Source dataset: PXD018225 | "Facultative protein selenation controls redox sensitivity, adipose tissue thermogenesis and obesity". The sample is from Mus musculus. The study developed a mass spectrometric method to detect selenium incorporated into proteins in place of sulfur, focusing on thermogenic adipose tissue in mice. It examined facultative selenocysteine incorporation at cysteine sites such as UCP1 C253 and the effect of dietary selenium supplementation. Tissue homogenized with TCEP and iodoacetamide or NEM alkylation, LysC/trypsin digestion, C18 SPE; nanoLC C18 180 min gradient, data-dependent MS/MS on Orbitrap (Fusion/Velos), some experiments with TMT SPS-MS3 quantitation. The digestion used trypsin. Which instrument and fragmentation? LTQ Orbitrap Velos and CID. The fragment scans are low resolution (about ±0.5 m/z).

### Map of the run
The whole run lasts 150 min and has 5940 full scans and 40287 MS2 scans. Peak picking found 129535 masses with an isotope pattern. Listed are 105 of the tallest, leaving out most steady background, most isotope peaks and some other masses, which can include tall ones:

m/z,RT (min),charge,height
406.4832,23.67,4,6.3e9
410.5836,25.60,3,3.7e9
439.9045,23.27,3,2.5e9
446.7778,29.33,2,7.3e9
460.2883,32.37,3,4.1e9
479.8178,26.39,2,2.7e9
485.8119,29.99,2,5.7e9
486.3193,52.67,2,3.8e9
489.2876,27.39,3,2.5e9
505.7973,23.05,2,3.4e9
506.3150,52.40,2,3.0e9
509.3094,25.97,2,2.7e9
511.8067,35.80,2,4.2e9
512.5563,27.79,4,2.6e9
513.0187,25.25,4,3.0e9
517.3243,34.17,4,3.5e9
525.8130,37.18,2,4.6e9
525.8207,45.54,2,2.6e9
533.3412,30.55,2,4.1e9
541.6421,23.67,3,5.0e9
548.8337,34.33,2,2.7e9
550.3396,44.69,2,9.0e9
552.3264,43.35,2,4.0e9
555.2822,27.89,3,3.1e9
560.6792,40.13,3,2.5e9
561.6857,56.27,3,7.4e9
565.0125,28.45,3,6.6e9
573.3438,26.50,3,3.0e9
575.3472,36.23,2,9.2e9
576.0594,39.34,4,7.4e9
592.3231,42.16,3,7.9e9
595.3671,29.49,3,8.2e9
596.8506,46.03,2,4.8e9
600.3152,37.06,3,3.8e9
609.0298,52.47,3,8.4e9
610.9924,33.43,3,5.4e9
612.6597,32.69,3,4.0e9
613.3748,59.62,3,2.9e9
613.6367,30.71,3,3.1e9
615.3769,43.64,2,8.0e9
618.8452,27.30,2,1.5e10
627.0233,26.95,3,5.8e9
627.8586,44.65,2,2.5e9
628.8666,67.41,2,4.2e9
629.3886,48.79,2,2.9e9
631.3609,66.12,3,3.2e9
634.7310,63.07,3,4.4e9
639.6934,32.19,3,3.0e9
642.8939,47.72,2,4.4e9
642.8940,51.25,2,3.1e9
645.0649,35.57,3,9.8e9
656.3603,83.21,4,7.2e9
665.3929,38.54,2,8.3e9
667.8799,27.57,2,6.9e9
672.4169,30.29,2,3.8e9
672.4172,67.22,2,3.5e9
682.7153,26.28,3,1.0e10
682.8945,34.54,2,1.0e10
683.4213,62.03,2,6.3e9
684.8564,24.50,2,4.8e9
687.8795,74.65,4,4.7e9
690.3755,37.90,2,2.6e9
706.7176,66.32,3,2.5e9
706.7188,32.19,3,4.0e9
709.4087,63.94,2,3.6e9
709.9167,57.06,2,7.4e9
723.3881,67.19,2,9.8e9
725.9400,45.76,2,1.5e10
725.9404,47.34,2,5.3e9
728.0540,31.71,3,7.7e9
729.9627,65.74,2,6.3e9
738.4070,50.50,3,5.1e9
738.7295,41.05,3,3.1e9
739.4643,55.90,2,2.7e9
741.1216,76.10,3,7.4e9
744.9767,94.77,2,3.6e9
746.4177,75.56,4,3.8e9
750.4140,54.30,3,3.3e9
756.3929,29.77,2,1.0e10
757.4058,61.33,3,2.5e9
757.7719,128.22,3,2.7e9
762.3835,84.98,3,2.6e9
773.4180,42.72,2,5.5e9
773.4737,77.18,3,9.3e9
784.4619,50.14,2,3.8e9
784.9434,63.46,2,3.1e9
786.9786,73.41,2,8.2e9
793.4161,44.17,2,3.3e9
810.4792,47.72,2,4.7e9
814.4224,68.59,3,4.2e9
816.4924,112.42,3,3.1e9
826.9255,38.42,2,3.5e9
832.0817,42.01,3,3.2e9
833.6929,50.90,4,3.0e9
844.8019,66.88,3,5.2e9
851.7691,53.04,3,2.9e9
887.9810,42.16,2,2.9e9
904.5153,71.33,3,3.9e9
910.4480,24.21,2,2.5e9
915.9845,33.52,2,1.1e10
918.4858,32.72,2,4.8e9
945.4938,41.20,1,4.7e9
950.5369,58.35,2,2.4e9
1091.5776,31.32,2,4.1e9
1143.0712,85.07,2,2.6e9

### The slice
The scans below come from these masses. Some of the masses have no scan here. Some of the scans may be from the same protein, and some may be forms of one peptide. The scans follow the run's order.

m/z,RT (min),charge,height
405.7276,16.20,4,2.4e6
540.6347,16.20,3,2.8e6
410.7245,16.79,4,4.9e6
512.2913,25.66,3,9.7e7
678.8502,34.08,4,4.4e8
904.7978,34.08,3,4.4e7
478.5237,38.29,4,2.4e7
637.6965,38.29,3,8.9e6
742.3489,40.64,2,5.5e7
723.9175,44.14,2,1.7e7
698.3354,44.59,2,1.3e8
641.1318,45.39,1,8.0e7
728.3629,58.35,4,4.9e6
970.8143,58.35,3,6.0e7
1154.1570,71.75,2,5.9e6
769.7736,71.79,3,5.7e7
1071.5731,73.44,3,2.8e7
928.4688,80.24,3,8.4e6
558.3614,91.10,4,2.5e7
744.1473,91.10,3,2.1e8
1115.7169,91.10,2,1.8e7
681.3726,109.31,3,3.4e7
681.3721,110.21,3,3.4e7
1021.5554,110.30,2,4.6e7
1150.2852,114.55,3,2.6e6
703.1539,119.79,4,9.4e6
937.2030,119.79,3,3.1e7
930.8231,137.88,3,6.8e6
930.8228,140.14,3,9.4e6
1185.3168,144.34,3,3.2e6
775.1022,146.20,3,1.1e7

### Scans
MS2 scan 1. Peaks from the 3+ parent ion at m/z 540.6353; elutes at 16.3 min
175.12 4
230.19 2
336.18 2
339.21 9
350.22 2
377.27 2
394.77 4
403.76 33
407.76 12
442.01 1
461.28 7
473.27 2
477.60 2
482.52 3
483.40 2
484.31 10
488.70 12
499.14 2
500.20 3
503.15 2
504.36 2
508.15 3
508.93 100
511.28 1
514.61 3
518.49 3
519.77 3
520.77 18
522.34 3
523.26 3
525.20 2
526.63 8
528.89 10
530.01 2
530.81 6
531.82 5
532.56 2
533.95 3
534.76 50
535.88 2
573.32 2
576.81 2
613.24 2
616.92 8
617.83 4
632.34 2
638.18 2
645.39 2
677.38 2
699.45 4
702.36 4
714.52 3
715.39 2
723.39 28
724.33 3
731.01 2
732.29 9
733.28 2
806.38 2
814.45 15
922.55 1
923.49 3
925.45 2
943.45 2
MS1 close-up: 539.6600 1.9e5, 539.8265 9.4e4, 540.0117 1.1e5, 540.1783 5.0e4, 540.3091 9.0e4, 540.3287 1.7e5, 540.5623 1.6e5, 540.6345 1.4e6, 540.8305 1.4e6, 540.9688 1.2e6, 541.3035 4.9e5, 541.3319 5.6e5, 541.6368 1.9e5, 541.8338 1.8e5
Ion assignments:
534.76 parent-H2O+++
403.76 y6++
723.39 b10++
814.45 b5
407.76 b5++
339.21 y5++
461.28 y7++
699.45 b4
175.12 y1
943.45 b6
806.38 y6
Proposed sequence: (tmt)-RLAEDEAFQRR (very strong, 99%)

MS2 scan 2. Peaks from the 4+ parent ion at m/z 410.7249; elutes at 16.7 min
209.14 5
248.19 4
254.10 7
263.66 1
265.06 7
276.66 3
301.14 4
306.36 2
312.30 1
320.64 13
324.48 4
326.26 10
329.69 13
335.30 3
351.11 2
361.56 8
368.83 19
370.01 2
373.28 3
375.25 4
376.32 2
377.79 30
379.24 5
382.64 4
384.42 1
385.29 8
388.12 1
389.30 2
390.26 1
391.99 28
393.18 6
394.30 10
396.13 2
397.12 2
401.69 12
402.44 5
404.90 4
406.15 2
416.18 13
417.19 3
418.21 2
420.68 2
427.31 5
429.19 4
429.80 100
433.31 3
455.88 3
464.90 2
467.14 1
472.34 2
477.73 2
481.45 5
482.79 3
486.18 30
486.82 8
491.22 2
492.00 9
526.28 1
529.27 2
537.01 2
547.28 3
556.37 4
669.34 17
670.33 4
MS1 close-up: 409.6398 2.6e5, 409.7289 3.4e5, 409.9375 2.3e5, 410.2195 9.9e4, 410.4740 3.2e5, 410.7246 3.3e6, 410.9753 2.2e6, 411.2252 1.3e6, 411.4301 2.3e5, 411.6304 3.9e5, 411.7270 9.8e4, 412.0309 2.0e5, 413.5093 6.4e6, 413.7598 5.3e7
Ion assignments: none
Proposed sequence: no peptide assigned

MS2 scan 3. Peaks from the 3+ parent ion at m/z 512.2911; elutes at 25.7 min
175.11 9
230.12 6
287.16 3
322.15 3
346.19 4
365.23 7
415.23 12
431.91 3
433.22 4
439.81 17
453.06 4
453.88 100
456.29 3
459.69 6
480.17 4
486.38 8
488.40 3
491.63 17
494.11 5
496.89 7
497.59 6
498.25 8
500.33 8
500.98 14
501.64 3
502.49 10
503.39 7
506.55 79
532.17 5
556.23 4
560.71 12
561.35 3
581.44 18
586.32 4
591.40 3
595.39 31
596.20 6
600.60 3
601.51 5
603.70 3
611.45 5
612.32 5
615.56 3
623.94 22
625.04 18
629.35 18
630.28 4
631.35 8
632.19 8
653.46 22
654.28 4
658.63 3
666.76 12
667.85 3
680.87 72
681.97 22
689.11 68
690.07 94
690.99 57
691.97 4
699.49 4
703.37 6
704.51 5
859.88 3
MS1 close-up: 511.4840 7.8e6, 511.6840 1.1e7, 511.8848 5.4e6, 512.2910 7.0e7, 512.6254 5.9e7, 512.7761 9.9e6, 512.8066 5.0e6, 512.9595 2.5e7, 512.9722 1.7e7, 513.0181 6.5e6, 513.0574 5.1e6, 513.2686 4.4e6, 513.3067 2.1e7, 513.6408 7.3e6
Ion assignments: none
Proposed sequence: no reliable match

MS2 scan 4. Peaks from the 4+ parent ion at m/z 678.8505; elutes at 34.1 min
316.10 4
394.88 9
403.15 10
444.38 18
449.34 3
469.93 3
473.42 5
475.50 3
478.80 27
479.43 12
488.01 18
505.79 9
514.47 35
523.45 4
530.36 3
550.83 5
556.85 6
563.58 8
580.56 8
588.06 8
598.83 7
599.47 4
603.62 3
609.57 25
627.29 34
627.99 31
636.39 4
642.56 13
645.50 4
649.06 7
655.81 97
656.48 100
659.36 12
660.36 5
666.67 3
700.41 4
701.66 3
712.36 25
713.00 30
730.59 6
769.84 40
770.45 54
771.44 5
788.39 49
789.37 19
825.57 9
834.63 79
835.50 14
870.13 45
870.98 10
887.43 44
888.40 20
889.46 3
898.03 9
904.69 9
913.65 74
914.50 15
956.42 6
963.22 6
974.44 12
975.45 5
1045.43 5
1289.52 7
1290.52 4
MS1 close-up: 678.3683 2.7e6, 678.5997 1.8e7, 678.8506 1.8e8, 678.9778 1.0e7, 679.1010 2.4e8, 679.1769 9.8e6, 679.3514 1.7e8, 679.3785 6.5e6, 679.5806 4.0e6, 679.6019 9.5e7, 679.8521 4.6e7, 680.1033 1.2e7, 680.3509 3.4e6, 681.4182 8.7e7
Ion assignments:
655.81 y9++
834.63 y12++
913.65 y14++
788.39 b6
870.13 y13++
887.43 b7
769.84 y11++
627.29 y8++
712.36 y10++
609.57 y14+++
888.40 b7 iso1
789.37 b6 iso1
444.38 b7++
488.01 b8++
642.56 y15+++
659.36 b5
974.44 b8
825.57 y12-H2O++
505.79 y5++
904.69 y14-H2O++
394.88 b6++
588.06 b10++
598.83 y7++
1289.52 b11
556.85 y12+++
963.22 y15++
730.59 b13++
956.42 b8-H2O
473.42 b3
660.36 b5 iso1
975.45 b8 iso1
1045.43 b9
1290.52 b11 iso1
645.50 b11++
530.36 b4
449.34 y4++
Proposed sequence: (tmt)-AATGEEVSAEDLGGADLHC(nem)RK(tmt) (very strong, 99%)

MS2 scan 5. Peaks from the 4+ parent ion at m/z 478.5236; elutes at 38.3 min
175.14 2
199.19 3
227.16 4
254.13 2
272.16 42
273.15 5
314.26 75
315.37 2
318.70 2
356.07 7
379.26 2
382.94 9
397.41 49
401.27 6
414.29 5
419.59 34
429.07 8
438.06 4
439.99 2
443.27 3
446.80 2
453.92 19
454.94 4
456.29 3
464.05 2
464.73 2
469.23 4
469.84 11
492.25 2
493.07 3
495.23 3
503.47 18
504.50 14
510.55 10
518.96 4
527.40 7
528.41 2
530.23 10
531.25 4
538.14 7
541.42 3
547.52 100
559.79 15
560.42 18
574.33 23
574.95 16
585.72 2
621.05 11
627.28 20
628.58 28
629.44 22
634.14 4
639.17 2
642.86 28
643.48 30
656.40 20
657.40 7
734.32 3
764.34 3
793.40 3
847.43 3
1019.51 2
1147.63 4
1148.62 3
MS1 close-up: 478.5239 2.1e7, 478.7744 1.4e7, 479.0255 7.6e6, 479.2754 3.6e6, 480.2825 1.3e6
Ion assignments:
547.52 b12+++
314.26 y5++
397.41 b5++
272.16 y2
419.59 y10+++
642.86 b9++
628.58 y10++
574.33 b8++
627.28 y5
656.40 b4
453.92 b6++
503.47 y8++
559.79 y9++
530.23 y4
510.55 b7++
382.94 y6++
429.07 b9+++
657.40 b4 iso1
527.40 b3
401.27 y3
414.29 b2
531.25 y4 iso1
1147.63 b8
793.40 b5
1148.62 b8 iso1
764.34 y6
446.80 y7++
175.14 y1
528.41 b3 iso1
1019.51 b7
254.13 y2-H2O
Proposed sequence: (tmt)-LALEHILQHPEEPR (very strong, 99%)

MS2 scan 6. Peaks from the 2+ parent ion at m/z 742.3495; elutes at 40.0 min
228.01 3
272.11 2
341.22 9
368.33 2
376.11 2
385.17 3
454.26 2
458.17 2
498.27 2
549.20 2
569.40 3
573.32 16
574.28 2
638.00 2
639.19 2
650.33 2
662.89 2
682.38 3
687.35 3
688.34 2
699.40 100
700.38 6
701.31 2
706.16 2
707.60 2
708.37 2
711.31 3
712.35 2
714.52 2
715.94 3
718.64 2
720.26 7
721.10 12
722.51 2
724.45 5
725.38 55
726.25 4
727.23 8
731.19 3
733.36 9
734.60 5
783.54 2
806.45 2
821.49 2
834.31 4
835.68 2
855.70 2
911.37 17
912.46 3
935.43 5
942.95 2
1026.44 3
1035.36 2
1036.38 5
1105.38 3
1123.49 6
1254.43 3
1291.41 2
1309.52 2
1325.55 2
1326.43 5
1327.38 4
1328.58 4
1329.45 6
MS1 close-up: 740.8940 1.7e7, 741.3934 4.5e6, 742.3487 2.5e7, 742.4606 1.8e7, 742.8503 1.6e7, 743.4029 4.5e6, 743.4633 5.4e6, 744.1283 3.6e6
Ion assignments:
911.37 y7
573.32 b2
733.36 parent-H2O++
1123.49 b7
1036.38 b6
935.43 b5
834.31 b4
1026.44 y8
1105.38 b7-H2O
912.46 y7 iso1
687.35 b3
458.17 b1
650.33 y5
549.20 y4
574.28 b2 iso1
1309.52 b8
Proposed sequence: (tmt)-C(nem)DNFTTSWR (very strong, 99%)

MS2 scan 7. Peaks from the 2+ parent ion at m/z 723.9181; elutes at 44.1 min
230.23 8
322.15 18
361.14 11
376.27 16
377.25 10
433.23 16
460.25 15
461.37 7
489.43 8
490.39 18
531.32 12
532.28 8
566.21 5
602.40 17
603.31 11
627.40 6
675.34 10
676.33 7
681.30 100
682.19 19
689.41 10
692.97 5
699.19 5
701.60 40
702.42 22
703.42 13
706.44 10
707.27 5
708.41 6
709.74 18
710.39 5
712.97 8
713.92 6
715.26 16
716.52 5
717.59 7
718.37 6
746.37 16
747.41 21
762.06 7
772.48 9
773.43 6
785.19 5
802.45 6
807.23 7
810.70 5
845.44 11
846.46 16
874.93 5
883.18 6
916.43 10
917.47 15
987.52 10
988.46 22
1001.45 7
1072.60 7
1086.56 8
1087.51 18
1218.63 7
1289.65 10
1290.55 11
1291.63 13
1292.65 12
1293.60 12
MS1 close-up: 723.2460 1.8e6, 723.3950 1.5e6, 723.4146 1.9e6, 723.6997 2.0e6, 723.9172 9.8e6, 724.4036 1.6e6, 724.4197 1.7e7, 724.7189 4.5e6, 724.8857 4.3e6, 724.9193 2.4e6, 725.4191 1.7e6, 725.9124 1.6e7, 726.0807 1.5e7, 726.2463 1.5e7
Ion assignments:
701.60 b5
702.42 b5 iso1
602.40 b4
746.37 y4
376.27 y1
460.25 b2
531.32 b3
845.44 y5
361.14 b1
987.52 y7
916.43 y6
675.34 y3
772.48 b6
1086.56 y8
773.43 b6 iso1
Proposed sequence: (tmt)-MVAAVAC(nem)AK(tmt) (very strong, 99%)

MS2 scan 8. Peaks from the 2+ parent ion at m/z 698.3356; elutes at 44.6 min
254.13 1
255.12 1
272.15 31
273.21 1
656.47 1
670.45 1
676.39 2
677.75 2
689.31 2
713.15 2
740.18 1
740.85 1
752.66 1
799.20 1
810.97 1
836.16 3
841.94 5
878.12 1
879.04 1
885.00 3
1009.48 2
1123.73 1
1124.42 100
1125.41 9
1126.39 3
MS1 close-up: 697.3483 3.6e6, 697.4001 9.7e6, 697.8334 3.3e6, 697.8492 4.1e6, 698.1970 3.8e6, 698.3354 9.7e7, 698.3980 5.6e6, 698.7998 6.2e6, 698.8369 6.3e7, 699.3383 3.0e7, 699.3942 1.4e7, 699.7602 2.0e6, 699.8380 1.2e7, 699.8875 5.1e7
Ion assignments:
1124.42 b7
272.15 y2
1125.41 b7 iso1
689.31 parent-H2O++
1009.48 b6
Proposed sequence: (tmt)-AFC(nem)GFEDPR (strong, 90%)

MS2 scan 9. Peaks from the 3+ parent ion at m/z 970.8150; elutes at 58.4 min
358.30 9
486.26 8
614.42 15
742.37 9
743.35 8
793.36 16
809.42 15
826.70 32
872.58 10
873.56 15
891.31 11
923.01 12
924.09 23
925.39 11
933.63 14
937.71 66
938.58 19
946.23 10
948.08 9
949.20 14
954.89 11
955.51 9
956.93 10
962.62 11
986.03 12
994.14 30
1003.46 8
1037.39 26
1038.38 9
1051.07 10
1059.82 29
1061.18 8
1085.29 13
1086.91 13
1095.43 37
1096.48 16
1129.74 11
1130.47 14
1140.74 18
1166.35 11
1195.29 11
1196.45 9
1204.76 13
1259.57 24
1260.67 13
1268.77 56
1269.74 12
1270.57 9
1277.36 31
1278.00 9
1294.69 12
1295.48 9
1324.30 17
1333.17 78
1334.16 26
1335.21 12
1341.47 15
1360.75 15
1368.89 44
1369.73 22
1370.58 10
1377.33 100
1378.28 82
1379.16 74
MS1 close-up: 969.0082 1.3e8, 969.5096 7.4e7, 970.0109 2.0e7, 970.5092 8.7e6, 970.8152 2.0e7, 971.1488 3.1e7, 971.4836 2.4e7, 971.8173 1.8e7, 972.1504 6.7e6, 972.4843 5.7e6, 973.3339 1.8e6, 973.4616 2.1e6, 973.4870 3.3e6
Ion assignments:
1333.17 b18++
937.71 b11++
1268.77 b17++
1368.89 b19++
1095.43 b14++
826.70 y12++
1277.36 y19++
994.14 b12++
1059.82 b13++
1037.39 y9
1259.57 b8
1324.30 b18-H2O++
793.36 y7
809.42 y18+++ or b9++
614.42 b3
1130.47 b7
1260.67 b8 iso1
1085.29 y16++
1294.69 y11
891.31 y13++
1129.74 b15-H2O++
954.89 y14++
1166.35 y10
1195.29 b16-H2O++
1038.38 y9 iso1
358.30 b1
742.37 b4
486.26 b2
Proposed sequence: (tmt)-QQQQMEQEK(tmt)QELMASMEEAR (very strong, 99%)

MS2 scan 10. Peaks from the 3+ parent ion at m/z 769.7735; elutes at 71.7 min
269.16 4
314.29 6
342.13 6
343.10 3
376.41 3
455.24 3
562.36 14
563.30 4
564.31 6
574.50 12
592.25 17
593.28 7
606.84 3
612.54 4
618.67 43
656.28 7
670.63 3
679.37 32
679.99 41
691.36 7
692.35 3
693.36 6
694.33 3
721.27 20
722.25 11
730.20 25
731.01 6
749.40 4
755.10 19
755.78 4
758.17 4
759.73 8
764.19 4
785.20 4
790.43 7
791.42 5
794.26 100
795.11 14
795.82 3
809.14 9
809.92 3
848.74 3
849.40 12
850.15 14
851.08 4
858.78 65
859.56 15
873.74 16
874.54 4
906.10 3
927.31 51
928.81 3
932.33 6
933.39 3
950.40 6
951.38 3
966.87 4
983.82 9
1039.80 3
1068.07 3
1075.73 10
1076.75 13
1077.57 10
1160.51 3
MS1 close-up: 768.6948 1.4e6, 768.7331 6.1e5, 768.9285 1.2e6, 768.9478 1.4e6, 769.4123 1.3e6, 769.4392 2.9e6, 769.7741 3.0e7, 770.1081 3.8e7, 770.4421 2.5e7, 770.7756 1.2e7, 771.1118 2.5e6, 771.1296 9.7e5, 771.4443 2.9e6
Ion assignments:
794.26 y10++
858.78 y11++
927.31 y12++
618.67 y12+++
679.37 y7++
730.20 y8++
721.27 b5
592.25 b4
873.74 b13++
562.36 y2
849.40 b7
574.50 y5++
722.25 b5 iso1
809.14 b12++
983.82 y13++
759.73 b11++
593.28 b4 iso1
691.36 y3
790.43 y4
342.13 b2
950.40 b8
791.42 y4 iso1
563.30 y2 iso1
692.35 y3 iso1
951.38 b8 iso1
1160.51 b10
455.24 b3
376.41 y1
Proposed sequence: C(nem)LIHEGATPIK(tmt)VEWK(tmt) (very strong, 99%)

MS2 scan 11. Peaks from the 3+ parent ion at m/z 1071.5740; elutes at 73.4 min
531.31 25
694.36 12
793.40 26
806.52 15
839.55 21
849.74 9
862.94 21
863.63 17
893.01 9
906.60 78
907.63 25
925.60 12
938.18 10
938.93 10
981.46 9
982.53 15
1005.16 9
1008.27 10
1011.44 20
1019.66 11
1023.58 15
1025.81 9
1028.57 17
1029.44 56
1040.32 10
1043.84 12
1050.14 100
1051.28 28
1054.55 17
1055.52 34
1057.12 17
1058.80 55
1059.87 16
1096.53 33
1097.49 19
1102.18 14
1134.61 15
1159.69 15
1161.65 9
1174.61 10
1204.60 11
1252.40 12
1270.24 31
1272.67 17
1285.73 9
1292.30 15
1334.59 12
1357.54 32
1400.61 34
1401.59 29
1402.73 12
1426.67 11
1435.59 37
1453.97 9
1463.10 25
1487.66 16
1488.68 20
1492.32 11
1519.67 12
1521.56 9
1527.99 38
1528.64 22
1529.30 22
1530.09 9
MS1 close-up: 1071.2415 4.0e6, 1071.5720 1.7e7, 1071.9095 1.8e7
Ion assignments:
906.60 b13++
1058.80 y17++
1435.59 y24++
1055.52 y9-H2O
1400.61 y12
1096.53 b8
1357.54 y22++
1401.59 y12 iso1
1463.10 b23++
862.94 b12++
1097.49 b8 iso1
1487.66 y13
1159.69 y19++
806.52 b11++
1519.67 b24++
1334.59 b21++
1019.66 b15++
1174.61 y10
1008.27 y16++
1285.73 y11-H2O
1453.97 b23-H2O++
981.46 b7
Proposed sequence: (tmt)-LGVMTYSDTGK(tmt)LSPETQSAIEQEIR isolated at M+1 (moderate, 80%) / anything else (very weak, 20%)

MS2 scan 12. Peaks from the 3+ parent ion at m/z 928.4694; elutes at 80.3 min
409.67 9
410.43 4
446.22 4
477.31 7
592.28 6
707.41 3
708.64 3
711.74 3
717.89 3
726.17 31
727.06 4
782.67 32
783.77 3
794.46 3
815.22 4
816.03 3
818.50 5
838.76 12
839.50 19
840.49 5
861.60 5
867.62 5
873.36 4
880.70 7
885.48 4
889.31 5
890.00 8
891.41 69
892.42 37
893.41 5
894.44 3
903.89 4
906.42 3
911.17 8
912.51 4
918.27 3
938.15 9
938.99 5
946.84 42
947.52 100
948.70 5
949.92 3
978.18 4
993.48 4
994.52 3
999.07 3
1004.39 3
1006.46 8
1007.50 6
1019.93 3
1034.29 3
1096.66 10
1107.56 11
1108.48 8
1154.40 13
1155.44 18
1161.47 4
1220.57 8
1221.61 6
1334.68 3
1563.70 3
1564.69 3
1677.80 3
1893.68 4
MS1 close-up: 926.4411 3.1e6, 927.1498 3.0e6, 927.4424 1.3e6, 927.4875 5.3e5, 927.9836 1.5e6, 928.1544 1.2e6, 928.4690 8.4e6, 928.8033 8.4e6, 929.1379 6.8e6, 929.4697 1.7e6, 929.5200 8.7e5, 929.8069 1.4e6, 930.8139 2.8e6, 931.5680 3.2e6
Ion assignments:
947.52 b6
891.41 y6
946.84 b14++
892.42 y6 iso1
782.67 b11++
726.17 b10++
1154.40 b18++
838.76 b12++
1107.56 y8
1096.66 b17++
938.15 b14-H2O++
409.67 b5++
1220.57 y9
1108.48 y8 iso1
1006.46 y7
477.31 y2
592.28 y3
1221.61 y9 iso1
818.50 b5
948.70 b6 iso1
873.36 y6-H2O
446.22 y6++
1563.70 b11
794.46 y5
707.41 y4
1564.69 b11 iso1
Proposed sequence: (tmt)-RGLFDEEMNEILTDPSDDTK(tmt) (very strong, 99%)

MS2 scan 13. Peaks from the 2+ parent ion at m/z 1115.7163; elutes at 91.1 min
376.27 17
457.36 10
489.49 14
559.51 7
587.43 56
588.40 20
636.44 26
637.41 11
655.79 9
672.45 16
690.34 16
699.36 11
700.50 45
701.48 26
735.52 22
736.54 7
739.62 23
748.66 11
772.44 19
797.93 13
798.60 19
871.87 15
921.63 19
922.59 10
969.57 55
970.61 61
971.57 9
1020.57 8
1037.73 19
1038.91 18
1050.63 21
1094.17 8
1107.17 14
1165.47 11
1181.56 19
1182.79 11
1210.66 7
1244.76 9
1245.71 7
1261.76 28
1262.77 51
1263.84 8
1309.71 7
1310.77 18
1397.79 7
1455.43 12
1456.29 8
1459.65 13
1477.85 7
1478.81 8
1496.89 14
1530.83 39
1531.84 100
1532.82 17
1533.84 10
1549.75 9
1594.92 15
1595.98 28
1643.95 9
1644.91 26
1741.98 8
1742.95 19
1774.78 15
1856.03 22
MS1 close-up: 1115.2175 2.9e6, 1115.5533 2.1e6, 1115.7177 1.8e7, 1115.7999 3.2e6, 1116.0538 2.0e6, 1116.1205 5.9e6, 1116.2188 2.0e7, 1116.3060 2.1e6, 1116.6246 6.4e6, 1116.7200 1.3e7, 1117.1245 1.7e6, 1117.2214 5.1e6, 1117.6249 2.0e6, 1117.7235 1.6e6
Ion assignments:
587.43 b1
969.57 b5
700.50 b2
1530.83 y12
1261.76 y9
636.44 y3
701.48 b2 iso1
735.52 y4
588.40 b1 iso1
921.63 y6
376.27 y1
672.45 a2
1594.92 b11
489.49 y2
748.66 b10++
637.41 y3 iso1
922.59 y6 iso1
1244.76 y9-NH3
1643.95 y13
1478.81 b10-NH3
1741.98 b12
1020.57 y7
736.54 y4 iso1
1210.66 b7
1245.71 y9-NH3 iso1
1309.71 b8
559.51 a1
1477.85 b10-H2O
Proposed sequence: (tmt)-K(tmt)IPGDQIVSVVFIK(tmt) (very strong, 99%)

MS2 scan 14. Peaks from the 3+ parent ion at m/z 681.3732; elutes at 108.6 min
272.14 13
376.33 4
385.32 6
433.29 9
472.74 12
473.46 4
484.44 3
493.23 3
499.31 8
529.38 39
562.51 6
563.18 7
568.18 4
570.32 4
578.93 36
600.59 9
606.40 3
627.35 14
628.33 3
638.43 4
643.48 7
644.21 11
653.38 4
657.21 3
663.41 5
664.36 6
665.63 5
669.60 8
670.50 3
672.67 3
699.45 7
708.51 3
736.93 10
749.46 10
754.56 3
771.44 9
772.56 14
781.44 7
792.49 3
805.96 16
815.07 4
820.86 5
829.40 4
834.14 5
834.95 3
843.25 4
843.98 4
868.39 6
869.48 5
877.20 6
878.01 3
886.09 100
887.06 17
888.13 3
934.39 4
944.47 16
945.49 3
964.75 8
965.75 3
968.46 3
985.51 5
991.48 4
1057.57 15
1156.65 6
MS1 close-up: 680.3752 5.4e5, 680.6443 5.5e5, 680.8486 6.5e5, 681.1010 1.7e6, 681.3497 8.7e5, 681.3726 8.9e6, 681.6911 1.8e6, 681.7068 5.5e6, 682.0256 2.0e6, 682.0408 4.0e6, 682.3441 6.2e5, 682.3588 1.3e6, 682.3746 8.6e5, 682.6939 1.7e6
Ion assignments:
886.09 b14++
529.38 b6++
578.93 b7++
944.47 b5
1057.57 b6
627.35 y6
772.56 b12++
272.14 y2
472.74 b5++
736.93 b11++
771.44 y8
499.31 y4
781.44 b4
1156.65 b7
868.39 y9-H2O
385.32 y3
985.51 y10
829.40 b13++
570.32 y5
628.33 y6 iso1
945.49 b5 iso1
708.51 b10++
493.23 y10++
968.46 y10-NH3
Proposed sequence: (tmt)-LPC(nem)IYLVDSGGANLPR (very strong, 99%)

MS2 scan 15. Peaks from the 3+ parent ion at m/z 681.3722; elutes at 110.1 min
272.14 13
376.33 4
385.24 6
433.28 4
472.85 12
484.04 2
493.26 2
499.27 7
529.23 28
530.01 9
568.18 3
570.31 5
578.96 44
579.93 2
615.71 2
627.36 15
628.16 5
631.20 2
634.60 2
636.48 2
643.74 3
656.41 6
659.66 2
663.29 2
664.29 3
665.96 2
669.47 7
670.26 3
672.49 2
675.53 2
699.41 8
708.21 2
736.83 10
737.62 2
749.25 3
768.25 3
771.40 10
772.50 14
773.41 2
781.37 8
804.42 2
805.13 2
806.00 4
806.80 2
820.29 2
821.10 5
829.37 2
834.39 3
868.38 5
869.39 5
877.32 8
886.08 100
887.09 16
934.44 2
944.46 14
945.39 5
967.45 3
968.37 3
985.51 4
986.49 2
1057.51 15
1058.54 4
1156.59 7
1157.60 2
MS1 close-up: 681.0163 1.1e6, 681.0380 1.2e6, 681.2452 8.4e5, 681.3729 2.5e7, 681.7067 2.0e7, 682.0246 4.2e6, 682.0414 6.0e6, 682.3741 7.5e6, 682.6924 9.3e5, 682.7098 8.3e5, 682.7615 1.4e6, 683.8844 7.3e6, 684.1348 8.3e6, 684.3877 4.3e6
The same precursor as scan 14, but 2 min later. Shared peaks include scan 14's y2, y3, y4, y5, y6, y8, y10 and y10++.
Ion assignments:
886.08 b14++
578.96 b7++
529.23 b6++
627.36 y6
1057.51 b6
772.50 b12++
944.46 b5
272.14 y2
472.85 b5++
771.40 y8
736.83 b11++
781.37 b4
499.27 y4
1156.59 b7
385.24 y3
869.39 y9-NH3
570.31 y5
868.38 y9-H2O
945.39 b5 iso1
628.16 y6 iso1
985.51 y10
1058.54 b6 iso1
967.45 y10-H2O
829.37 b13++
986.49 y10 iso1
493.26 y10++
636.48 b8++
1157.60 b7 iso1
Proposed sequence: (tmt)-LPC(nem)IYLVDSGGANLPR (very strong, 99%)

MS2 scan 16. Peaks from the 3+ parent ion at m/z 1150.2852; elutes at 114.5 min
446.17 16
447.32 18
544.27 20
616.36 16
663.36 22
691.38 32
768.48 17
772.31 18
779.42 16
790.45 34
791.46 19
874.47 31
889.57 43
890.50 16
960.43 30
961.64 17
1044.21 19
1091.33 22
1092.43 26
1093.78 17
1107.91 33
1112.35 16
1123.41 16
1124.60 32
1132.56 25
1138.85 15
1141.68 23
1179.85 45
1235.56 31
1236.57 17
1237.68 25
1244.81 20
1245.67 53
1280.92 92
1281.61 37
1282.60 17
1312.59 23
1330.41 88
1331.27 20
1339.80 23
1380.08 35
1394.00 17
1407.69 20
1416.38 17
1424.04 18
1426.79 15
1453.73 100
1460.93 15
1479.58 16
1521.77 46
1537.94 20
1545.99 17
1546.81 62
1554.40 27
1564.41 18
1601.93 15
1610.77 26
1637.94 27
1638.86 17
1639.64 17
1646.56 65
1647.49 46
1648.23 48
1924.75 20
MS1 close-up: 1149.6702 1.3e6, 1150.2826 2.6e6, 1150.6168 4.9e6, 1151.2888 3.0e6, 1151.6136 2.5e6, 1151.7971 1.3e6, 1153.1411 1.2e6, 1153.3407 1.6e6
Ion assignments:
1453.73 y28++
1280.92 y25++
1330.41 y26++
1179.85 y23++
889.57 b6
1380.08 y27++
790.45 b5
1107.91 y21++
691.38 b4
1235.56 b10
960.43 b7
1637.94 b30++
1141.68 y11
663.36 a4
544.27 b3
791.46 b5 iso1
772.31 y15++ or b5-H2O
768.48 y7-NH3
1236.57 b10 iso1
890.50 b6 iso1
1479.58 b12
Proposed sequence: (tmt)-QGEFVVAMGSPFALQNTITSGIVSSAQRPAR (strong, 90%)

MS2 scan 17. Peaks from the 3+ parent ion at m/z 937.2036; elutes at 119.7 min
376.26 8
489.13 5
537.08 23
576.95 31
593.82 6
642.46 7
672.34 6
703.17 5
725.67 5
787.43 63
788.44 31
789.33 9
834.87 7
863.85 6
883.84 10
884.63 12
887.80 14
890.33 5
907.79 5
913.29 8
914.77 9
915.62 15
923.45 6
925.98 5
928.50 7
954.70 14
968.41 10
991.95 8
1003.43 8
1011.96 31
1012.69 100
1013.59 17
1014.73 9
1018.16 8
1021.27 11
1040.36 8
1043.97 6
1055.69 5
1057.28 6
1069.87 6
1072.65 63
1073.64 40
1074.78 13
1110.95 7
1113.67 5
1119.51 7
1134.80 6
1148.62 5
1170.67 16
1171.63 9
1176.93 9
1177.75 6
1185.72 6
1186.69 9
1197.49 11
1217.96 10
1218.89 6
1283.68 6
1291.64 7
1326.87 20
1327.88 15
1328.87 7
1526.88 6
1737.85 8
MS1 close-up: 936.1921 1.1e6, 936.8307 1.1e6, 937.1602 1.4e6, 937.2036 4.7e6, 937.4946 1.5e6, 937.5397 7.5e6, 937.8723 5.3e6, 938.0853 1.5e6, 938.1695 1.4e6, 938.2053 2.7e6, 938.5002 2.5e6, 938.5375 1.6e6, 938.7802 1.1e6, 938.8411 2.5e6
Ion assignments:
787.43 b4
1072.65 y5
1073.64 y5 iso1
1011.96 y13++
788.44 b4 iso1
576.95 b8-H2O++
537.08 y5++
1170.67 b8
954.70 y12-H2O++
884.63 b5
1217.96 b16++
1171.63 b8 iso1
1176.93 y16++
1737.85 b12
376.26 y1
642.46 b9++
1069.87 y14++
1185.72 y6
1526.88 y8
672.34 b3
1283.68 b9
1113.67 b7
1055.69 y5-NH3
Proposed sequence: (tmt)-C(nem)ITDPQTGLC(nem)LLPLK(tmt)EK(tmt) (very strong, 99%)

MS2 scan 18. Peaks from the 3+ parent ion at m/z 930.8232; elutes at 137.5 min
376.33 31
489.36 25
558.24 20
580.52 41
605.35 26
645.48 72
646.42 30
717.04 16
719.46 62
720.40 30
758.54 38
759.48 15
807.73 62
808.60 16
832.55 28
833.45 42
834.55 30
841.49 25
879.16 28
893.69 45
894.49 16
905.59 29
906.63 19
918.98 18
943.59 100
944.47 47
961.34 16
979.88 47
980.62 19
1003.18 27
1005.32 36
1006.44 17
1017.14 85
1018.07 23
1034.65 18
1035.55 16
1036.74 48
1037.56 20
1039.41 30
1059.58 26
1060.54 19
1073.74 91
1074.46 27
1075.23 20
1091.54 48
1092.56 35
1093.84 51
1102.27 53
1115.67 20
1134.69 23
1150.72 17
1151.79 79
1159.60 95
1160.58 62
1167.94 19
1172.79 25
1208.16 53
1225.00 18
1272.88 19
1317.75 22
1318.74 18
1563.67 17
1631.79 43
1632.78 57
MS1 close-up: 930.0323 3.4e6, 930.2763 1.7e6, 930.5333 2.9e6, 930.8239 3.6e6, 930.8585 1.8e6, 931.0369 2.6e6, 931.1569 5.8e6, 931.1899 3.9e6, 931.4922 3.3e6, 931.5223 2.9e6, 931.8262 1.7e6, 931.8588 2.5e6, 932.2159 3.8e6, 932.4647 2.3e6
Ion assignments:
943.59 b14++
1073.74 b16++
1017.14 b15++
1151.79 b18++
645.48 y4
1208.16 b19++
1102.27 b17++
1093.84 y17++
1091.54 y8
979.88 y15++
893.69 y13++
833.45 b5
758.54 y5
1092.56 y8 iso1
376.33 y1
646.42 y4 iso1
905.59 y6
879.16 b13++
605.35 b3
489.36 y2
841.49 b12-H2O++
1134.69 b8
906.63 y6 iso1
1034.65 y7
1225.00 y19++
759.48 y5 iso1
Proposed sequence: (tmt)-IFDLDGDEC(nem)LSHGEFLGVLK(tmt) (very strong, 99%)

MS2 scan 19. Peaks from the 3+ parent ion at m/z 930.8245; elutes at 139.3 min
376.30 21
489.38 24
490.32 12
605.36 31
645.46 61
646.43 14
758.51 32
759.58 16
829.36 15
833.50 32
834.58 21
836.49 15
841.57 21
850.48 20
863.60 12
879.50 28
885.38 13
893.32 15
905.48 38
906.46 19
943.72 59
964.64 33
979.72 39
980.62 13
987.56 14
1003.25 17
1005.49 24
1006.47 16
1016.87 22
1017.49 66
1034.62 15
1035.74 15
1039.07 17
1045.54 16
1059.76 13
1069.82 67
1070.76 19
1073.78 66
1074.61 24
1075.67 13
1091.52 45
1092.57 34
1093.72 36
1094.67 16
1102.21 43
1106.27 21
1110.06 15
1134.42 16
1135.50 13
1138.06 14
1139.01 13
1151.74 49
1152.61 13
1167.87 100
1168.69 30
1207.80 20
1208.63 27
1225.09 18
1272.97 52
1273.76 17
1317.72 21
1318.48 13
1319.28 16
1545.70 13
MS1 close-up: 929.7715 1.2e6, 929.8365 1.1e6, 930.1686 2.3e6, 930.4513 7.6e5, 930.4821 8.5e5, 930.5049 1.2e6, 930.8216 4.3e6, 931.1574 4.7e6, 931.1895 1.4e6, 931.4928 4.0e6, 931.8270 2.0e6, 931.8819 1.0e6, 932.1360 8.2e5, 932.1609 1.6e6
The same precursor as scan 18, but 2 min later. Shared peaks include scan 18's y4, y5, y6, y7, y8, y15++, y17++ and y19++.
Ion assignments:
1073.78 b16++
645.46 y4
943.72 b14++
1151.74 b18++
1091.52 y8
1102.21 b17++
979.72 y15++
905.48 y6
1093.72 y17++
1092.57 y8 iso1
758.51 y5
833.50 b5
605.36 b3
1005.49 b7
489.38 y2
1016.87 b15++
841.57 b12-H2O++
834.58 b5 iso1
376.30 y1
850.48 b12++
906.46 y6 iso1
1225.09 y19++
1134.42 b8
759.58 y5 iso1
1006.47 b7 iso1
829.36 y12++
1034.62 y7
646.43 y4 iso1
987.56 b7-H2O
1135.50 b8 iso1
Proposed sequence: (tmt)-IFDLDGDEC(nem)LSHGEFLGVLK(tmt) (very strong, 99%)

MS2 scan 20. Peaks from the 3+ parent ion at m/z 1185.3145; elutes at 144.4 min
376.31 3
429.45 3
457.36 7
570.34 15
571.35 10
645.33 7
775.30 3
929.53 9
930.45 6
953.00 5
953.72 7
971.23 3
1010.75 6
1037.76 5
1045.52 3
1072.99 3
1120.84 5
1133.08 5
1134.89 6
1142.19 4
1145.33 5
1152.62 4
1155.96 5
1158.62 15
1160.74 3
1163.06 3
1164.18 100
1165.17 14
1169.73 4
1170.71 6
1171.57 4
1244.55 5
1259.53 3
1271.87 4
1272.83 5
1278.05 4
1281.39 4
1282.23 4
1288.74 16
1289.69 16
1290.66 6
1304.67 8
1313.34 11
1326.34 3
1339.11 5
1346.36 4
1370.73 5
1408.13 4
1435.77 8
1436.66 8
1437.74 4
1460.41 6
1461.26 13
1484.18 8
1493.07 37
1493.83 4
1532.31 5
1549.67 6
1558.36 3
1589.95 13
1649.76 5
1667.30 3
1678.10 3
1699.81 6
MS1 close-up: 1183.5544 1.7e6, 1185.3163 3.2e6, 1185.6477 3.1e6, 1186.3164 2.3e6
Ion assignments:
1493.07 y21++
1289.69 b9-NH3
1288.74 y7
570.34 b3
1589.95 b23++
1313.34 y18++
929.53 b6
1484.18 y21-NH3++ or y21-H2O++
1436.66 y8 iso1
1435.77 y8
457.36 b2
1290.66 b9-NH3 iso1
930.45 b6 iso1
1010.75 y13++
1532.31 b22++
1649.76 b12
1370.73 y19++
953.00 y12++
376.31 y1
Proposed sequence: (tmt)-NIIPFDQ(deam)M(ox)TIDDLNEIFPETK(tmt)LDK(tmt) (moderate, 70%) / (tmt)-NIIPFDQM(ox)TIDDLN(deam)EIFPETK(tmt)LDK(tmt) (very weak, 5%) / anything else (very weak, 25%)
The fragments leave the site open.

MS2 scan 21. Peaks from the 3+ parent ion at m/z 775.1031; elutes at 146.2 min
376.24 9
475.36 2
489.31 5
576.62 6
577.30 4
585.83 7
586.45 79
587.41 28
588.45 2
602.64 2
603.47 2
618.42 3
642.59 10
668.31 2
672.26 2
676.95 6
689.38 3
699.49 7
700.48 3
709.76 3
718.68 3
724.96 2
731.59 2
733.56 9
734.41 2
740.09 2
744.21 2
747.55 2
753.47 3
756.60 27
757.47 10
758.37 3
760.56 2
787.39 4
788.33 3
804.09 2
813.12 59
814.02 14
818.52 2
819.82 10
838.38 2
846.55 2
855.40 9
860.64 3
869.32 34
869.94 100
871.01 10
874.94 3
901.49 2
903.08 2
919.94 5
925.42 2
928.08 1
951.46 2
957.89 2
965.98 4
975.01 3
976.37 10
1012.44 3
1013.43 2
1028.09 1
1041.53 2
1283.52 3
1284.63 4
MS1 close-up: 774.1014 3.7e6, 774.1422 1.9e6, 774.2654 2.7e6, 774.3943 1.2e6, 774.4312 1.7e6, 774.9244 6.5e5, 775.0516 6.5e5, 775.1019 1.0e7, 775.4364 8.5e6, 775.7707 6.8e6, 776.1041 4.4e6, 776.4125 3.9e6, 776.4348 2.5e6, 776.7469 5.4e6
Against scan 17, this peptide measures about 486.30 Da lighter. The peaks in common include scan 17's b4, b9, b9++ and y1. Moved by the same mass: scan 17's y5 to 586.45 (y3 here), y6 to 699.49 (y4 here).
Ion assignments:
869.94 b12++
586.45 y3
813.12 b11++
587.41 y3 iso1
756.60 b10++
642.59 b9++
376.24 y1
585.83 b8++
699.49 y4
489.31 y2
787.39 b4
700.48 y4 iso1
788.33 b4 iso1
1283.52 b9
1012.44 b6
804.09 b11-H2O++
1013.43 b6 iso1
Proposed sequence: (tmt)-C(nem)ITDPQTGLC(nem)LLPLK(tmt) (very strong, 99%)

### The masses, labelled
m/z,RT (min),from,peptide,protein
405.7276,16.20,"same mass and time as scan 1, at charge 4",(tmt)-RLAEDEAFQRR,Plec
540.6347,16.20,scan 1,(tmt)-RLAEDEAFQRR,Plec
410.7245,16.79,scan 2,unassigned,-
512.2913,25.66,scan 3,unassigned,-
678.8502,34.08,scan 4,(tmt)-AATGEEVSAEDLGGADLHC(nem)RK(tmt),Mccc2
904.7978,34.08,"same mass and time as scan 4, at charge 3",(tmt)-AATGEEVSAEDLGGADLHC(nem)RK(tmt),Mccc2
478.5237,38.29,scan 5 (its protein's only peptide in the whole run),(tmt)-LALEHILQHPEEPR,Lyset (rests on one peptide)
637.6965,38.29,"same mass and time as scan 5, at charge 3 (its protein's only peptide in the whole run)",(tmt)-LALEHILQHPEEPR,Lyset (rests on one peptide)
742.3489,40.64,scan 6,(tmt)-C(nem)DNFTTSWR,Plec
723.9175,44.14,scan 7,(tmt)-MVAAVAC(nem)AK(tmt),Mccc2
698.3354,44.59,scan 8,(tmt)-AFC(nem)GFEDPR,Plec
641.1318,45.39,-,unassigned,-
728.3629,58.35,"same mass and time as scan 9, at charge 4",(tmt)-QQQQMEQEK(tmt)QELMASMEEAR,Plec
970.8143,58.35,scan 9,(tmt)-QQQQMEQEK(tmt)QELMASMEEAR,Plec
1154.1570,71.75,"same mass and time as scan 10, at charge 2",C(nem)LIHEGATPIK(tmt)VEWK(tmt),Hspg2
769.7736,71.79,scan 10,C(nem)LIHEGATPIK(tmt)VEWK(tmt),Hspg2
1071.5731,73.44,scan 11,(tmt)-LGVMTYSDTGK(tmt)LSPETQSAIEQEIR isolated at M+1 (uncertain),"Yme1l1, if the peptide is right"
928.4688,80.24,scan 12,(tmt)-RGLFDEEMNEILTDPSDDTK(tmt),Plec
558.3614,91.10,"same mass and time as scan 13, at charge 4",(tmt)-K(tmt)IPGDQIVSVVFIK(tmt),Hspg2
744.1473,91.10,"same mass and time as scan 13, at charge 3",(tmt)-K(tmt)IPGDQIVSVVFIK(tmt),Hspg2
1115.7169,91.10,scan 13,(tmt)-K(tmt)IPGDQIVSVVFIK(tmt),Hspg2
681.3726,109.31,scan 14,(tmt)-LPC(nem)IYLVDSGGANLPR,Mccc2
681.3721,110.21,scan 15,(tmt)-LPC(nem)IYLVDSGGANLPR,Mccc2
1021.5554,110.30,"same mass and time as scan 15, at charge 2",(tmt)-LPC(nem)IYLVDSGGANLPR,Mccc2
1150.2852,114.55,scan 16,(tmt)-QGEFVVAMGSPFALQNTITSGIVSSAQRPAR,Htra2
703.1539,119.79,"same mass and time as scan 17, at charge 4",(tmt)-C(nem)ITDPQTGLC(nem)LLPLK(tmt)EK(tmt),Plec
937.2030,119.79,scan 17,(tmt)-C(nem)ITDPQTGLC(nem)LLPLK(tmt)EK(tmt),Plec
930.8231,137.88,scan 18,(tmt)-IFDLDGDEC(nem)LSHGEFLGVLK(tmt),Micu2
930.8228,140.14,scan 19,(tmt)-IFDLDGDEC(nem)LSHGEFLGVLK(tmt),Micu2
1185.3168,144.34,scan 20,(tmt)-NIIPFDQ(deam)M(ox)TIDDLNEIFPETK(tmt)LDK(tmt) (uncertain),"Atp5pd, if the peptide is right"
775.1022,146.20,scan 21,(tmt)-C(nem)ITDPQTGLC(nem)LLPLK(tmt),Plec

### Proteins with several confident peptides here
- Scans 1, 6, 8, 9, 12, 17 and 21: 7 peptides of Plectin (Plec, Q9QXS1). These scans cover residues 328-336, 2013-2023, 2682-2701, 4213-4232, 4252-4268 and 4499-4507 of its 4691 residues.
- Scans 4, 7, 14 and 15: 3 peptides of Methylcrotonoyl-CoA carboxylase beta chain, mitochondrial (Mccc2, Q3ULD5). These scans cover residues 165-180, 249-269 and 425-433 of its 563 residues.
- Scans 10 and 13: 2 peptides of Basement membrane-specific heparan sulfate proteoglycan core protein (Hspg2, E9PZ16). These scans cover residues 125-138 and 3040-3054 of its 4383 residues.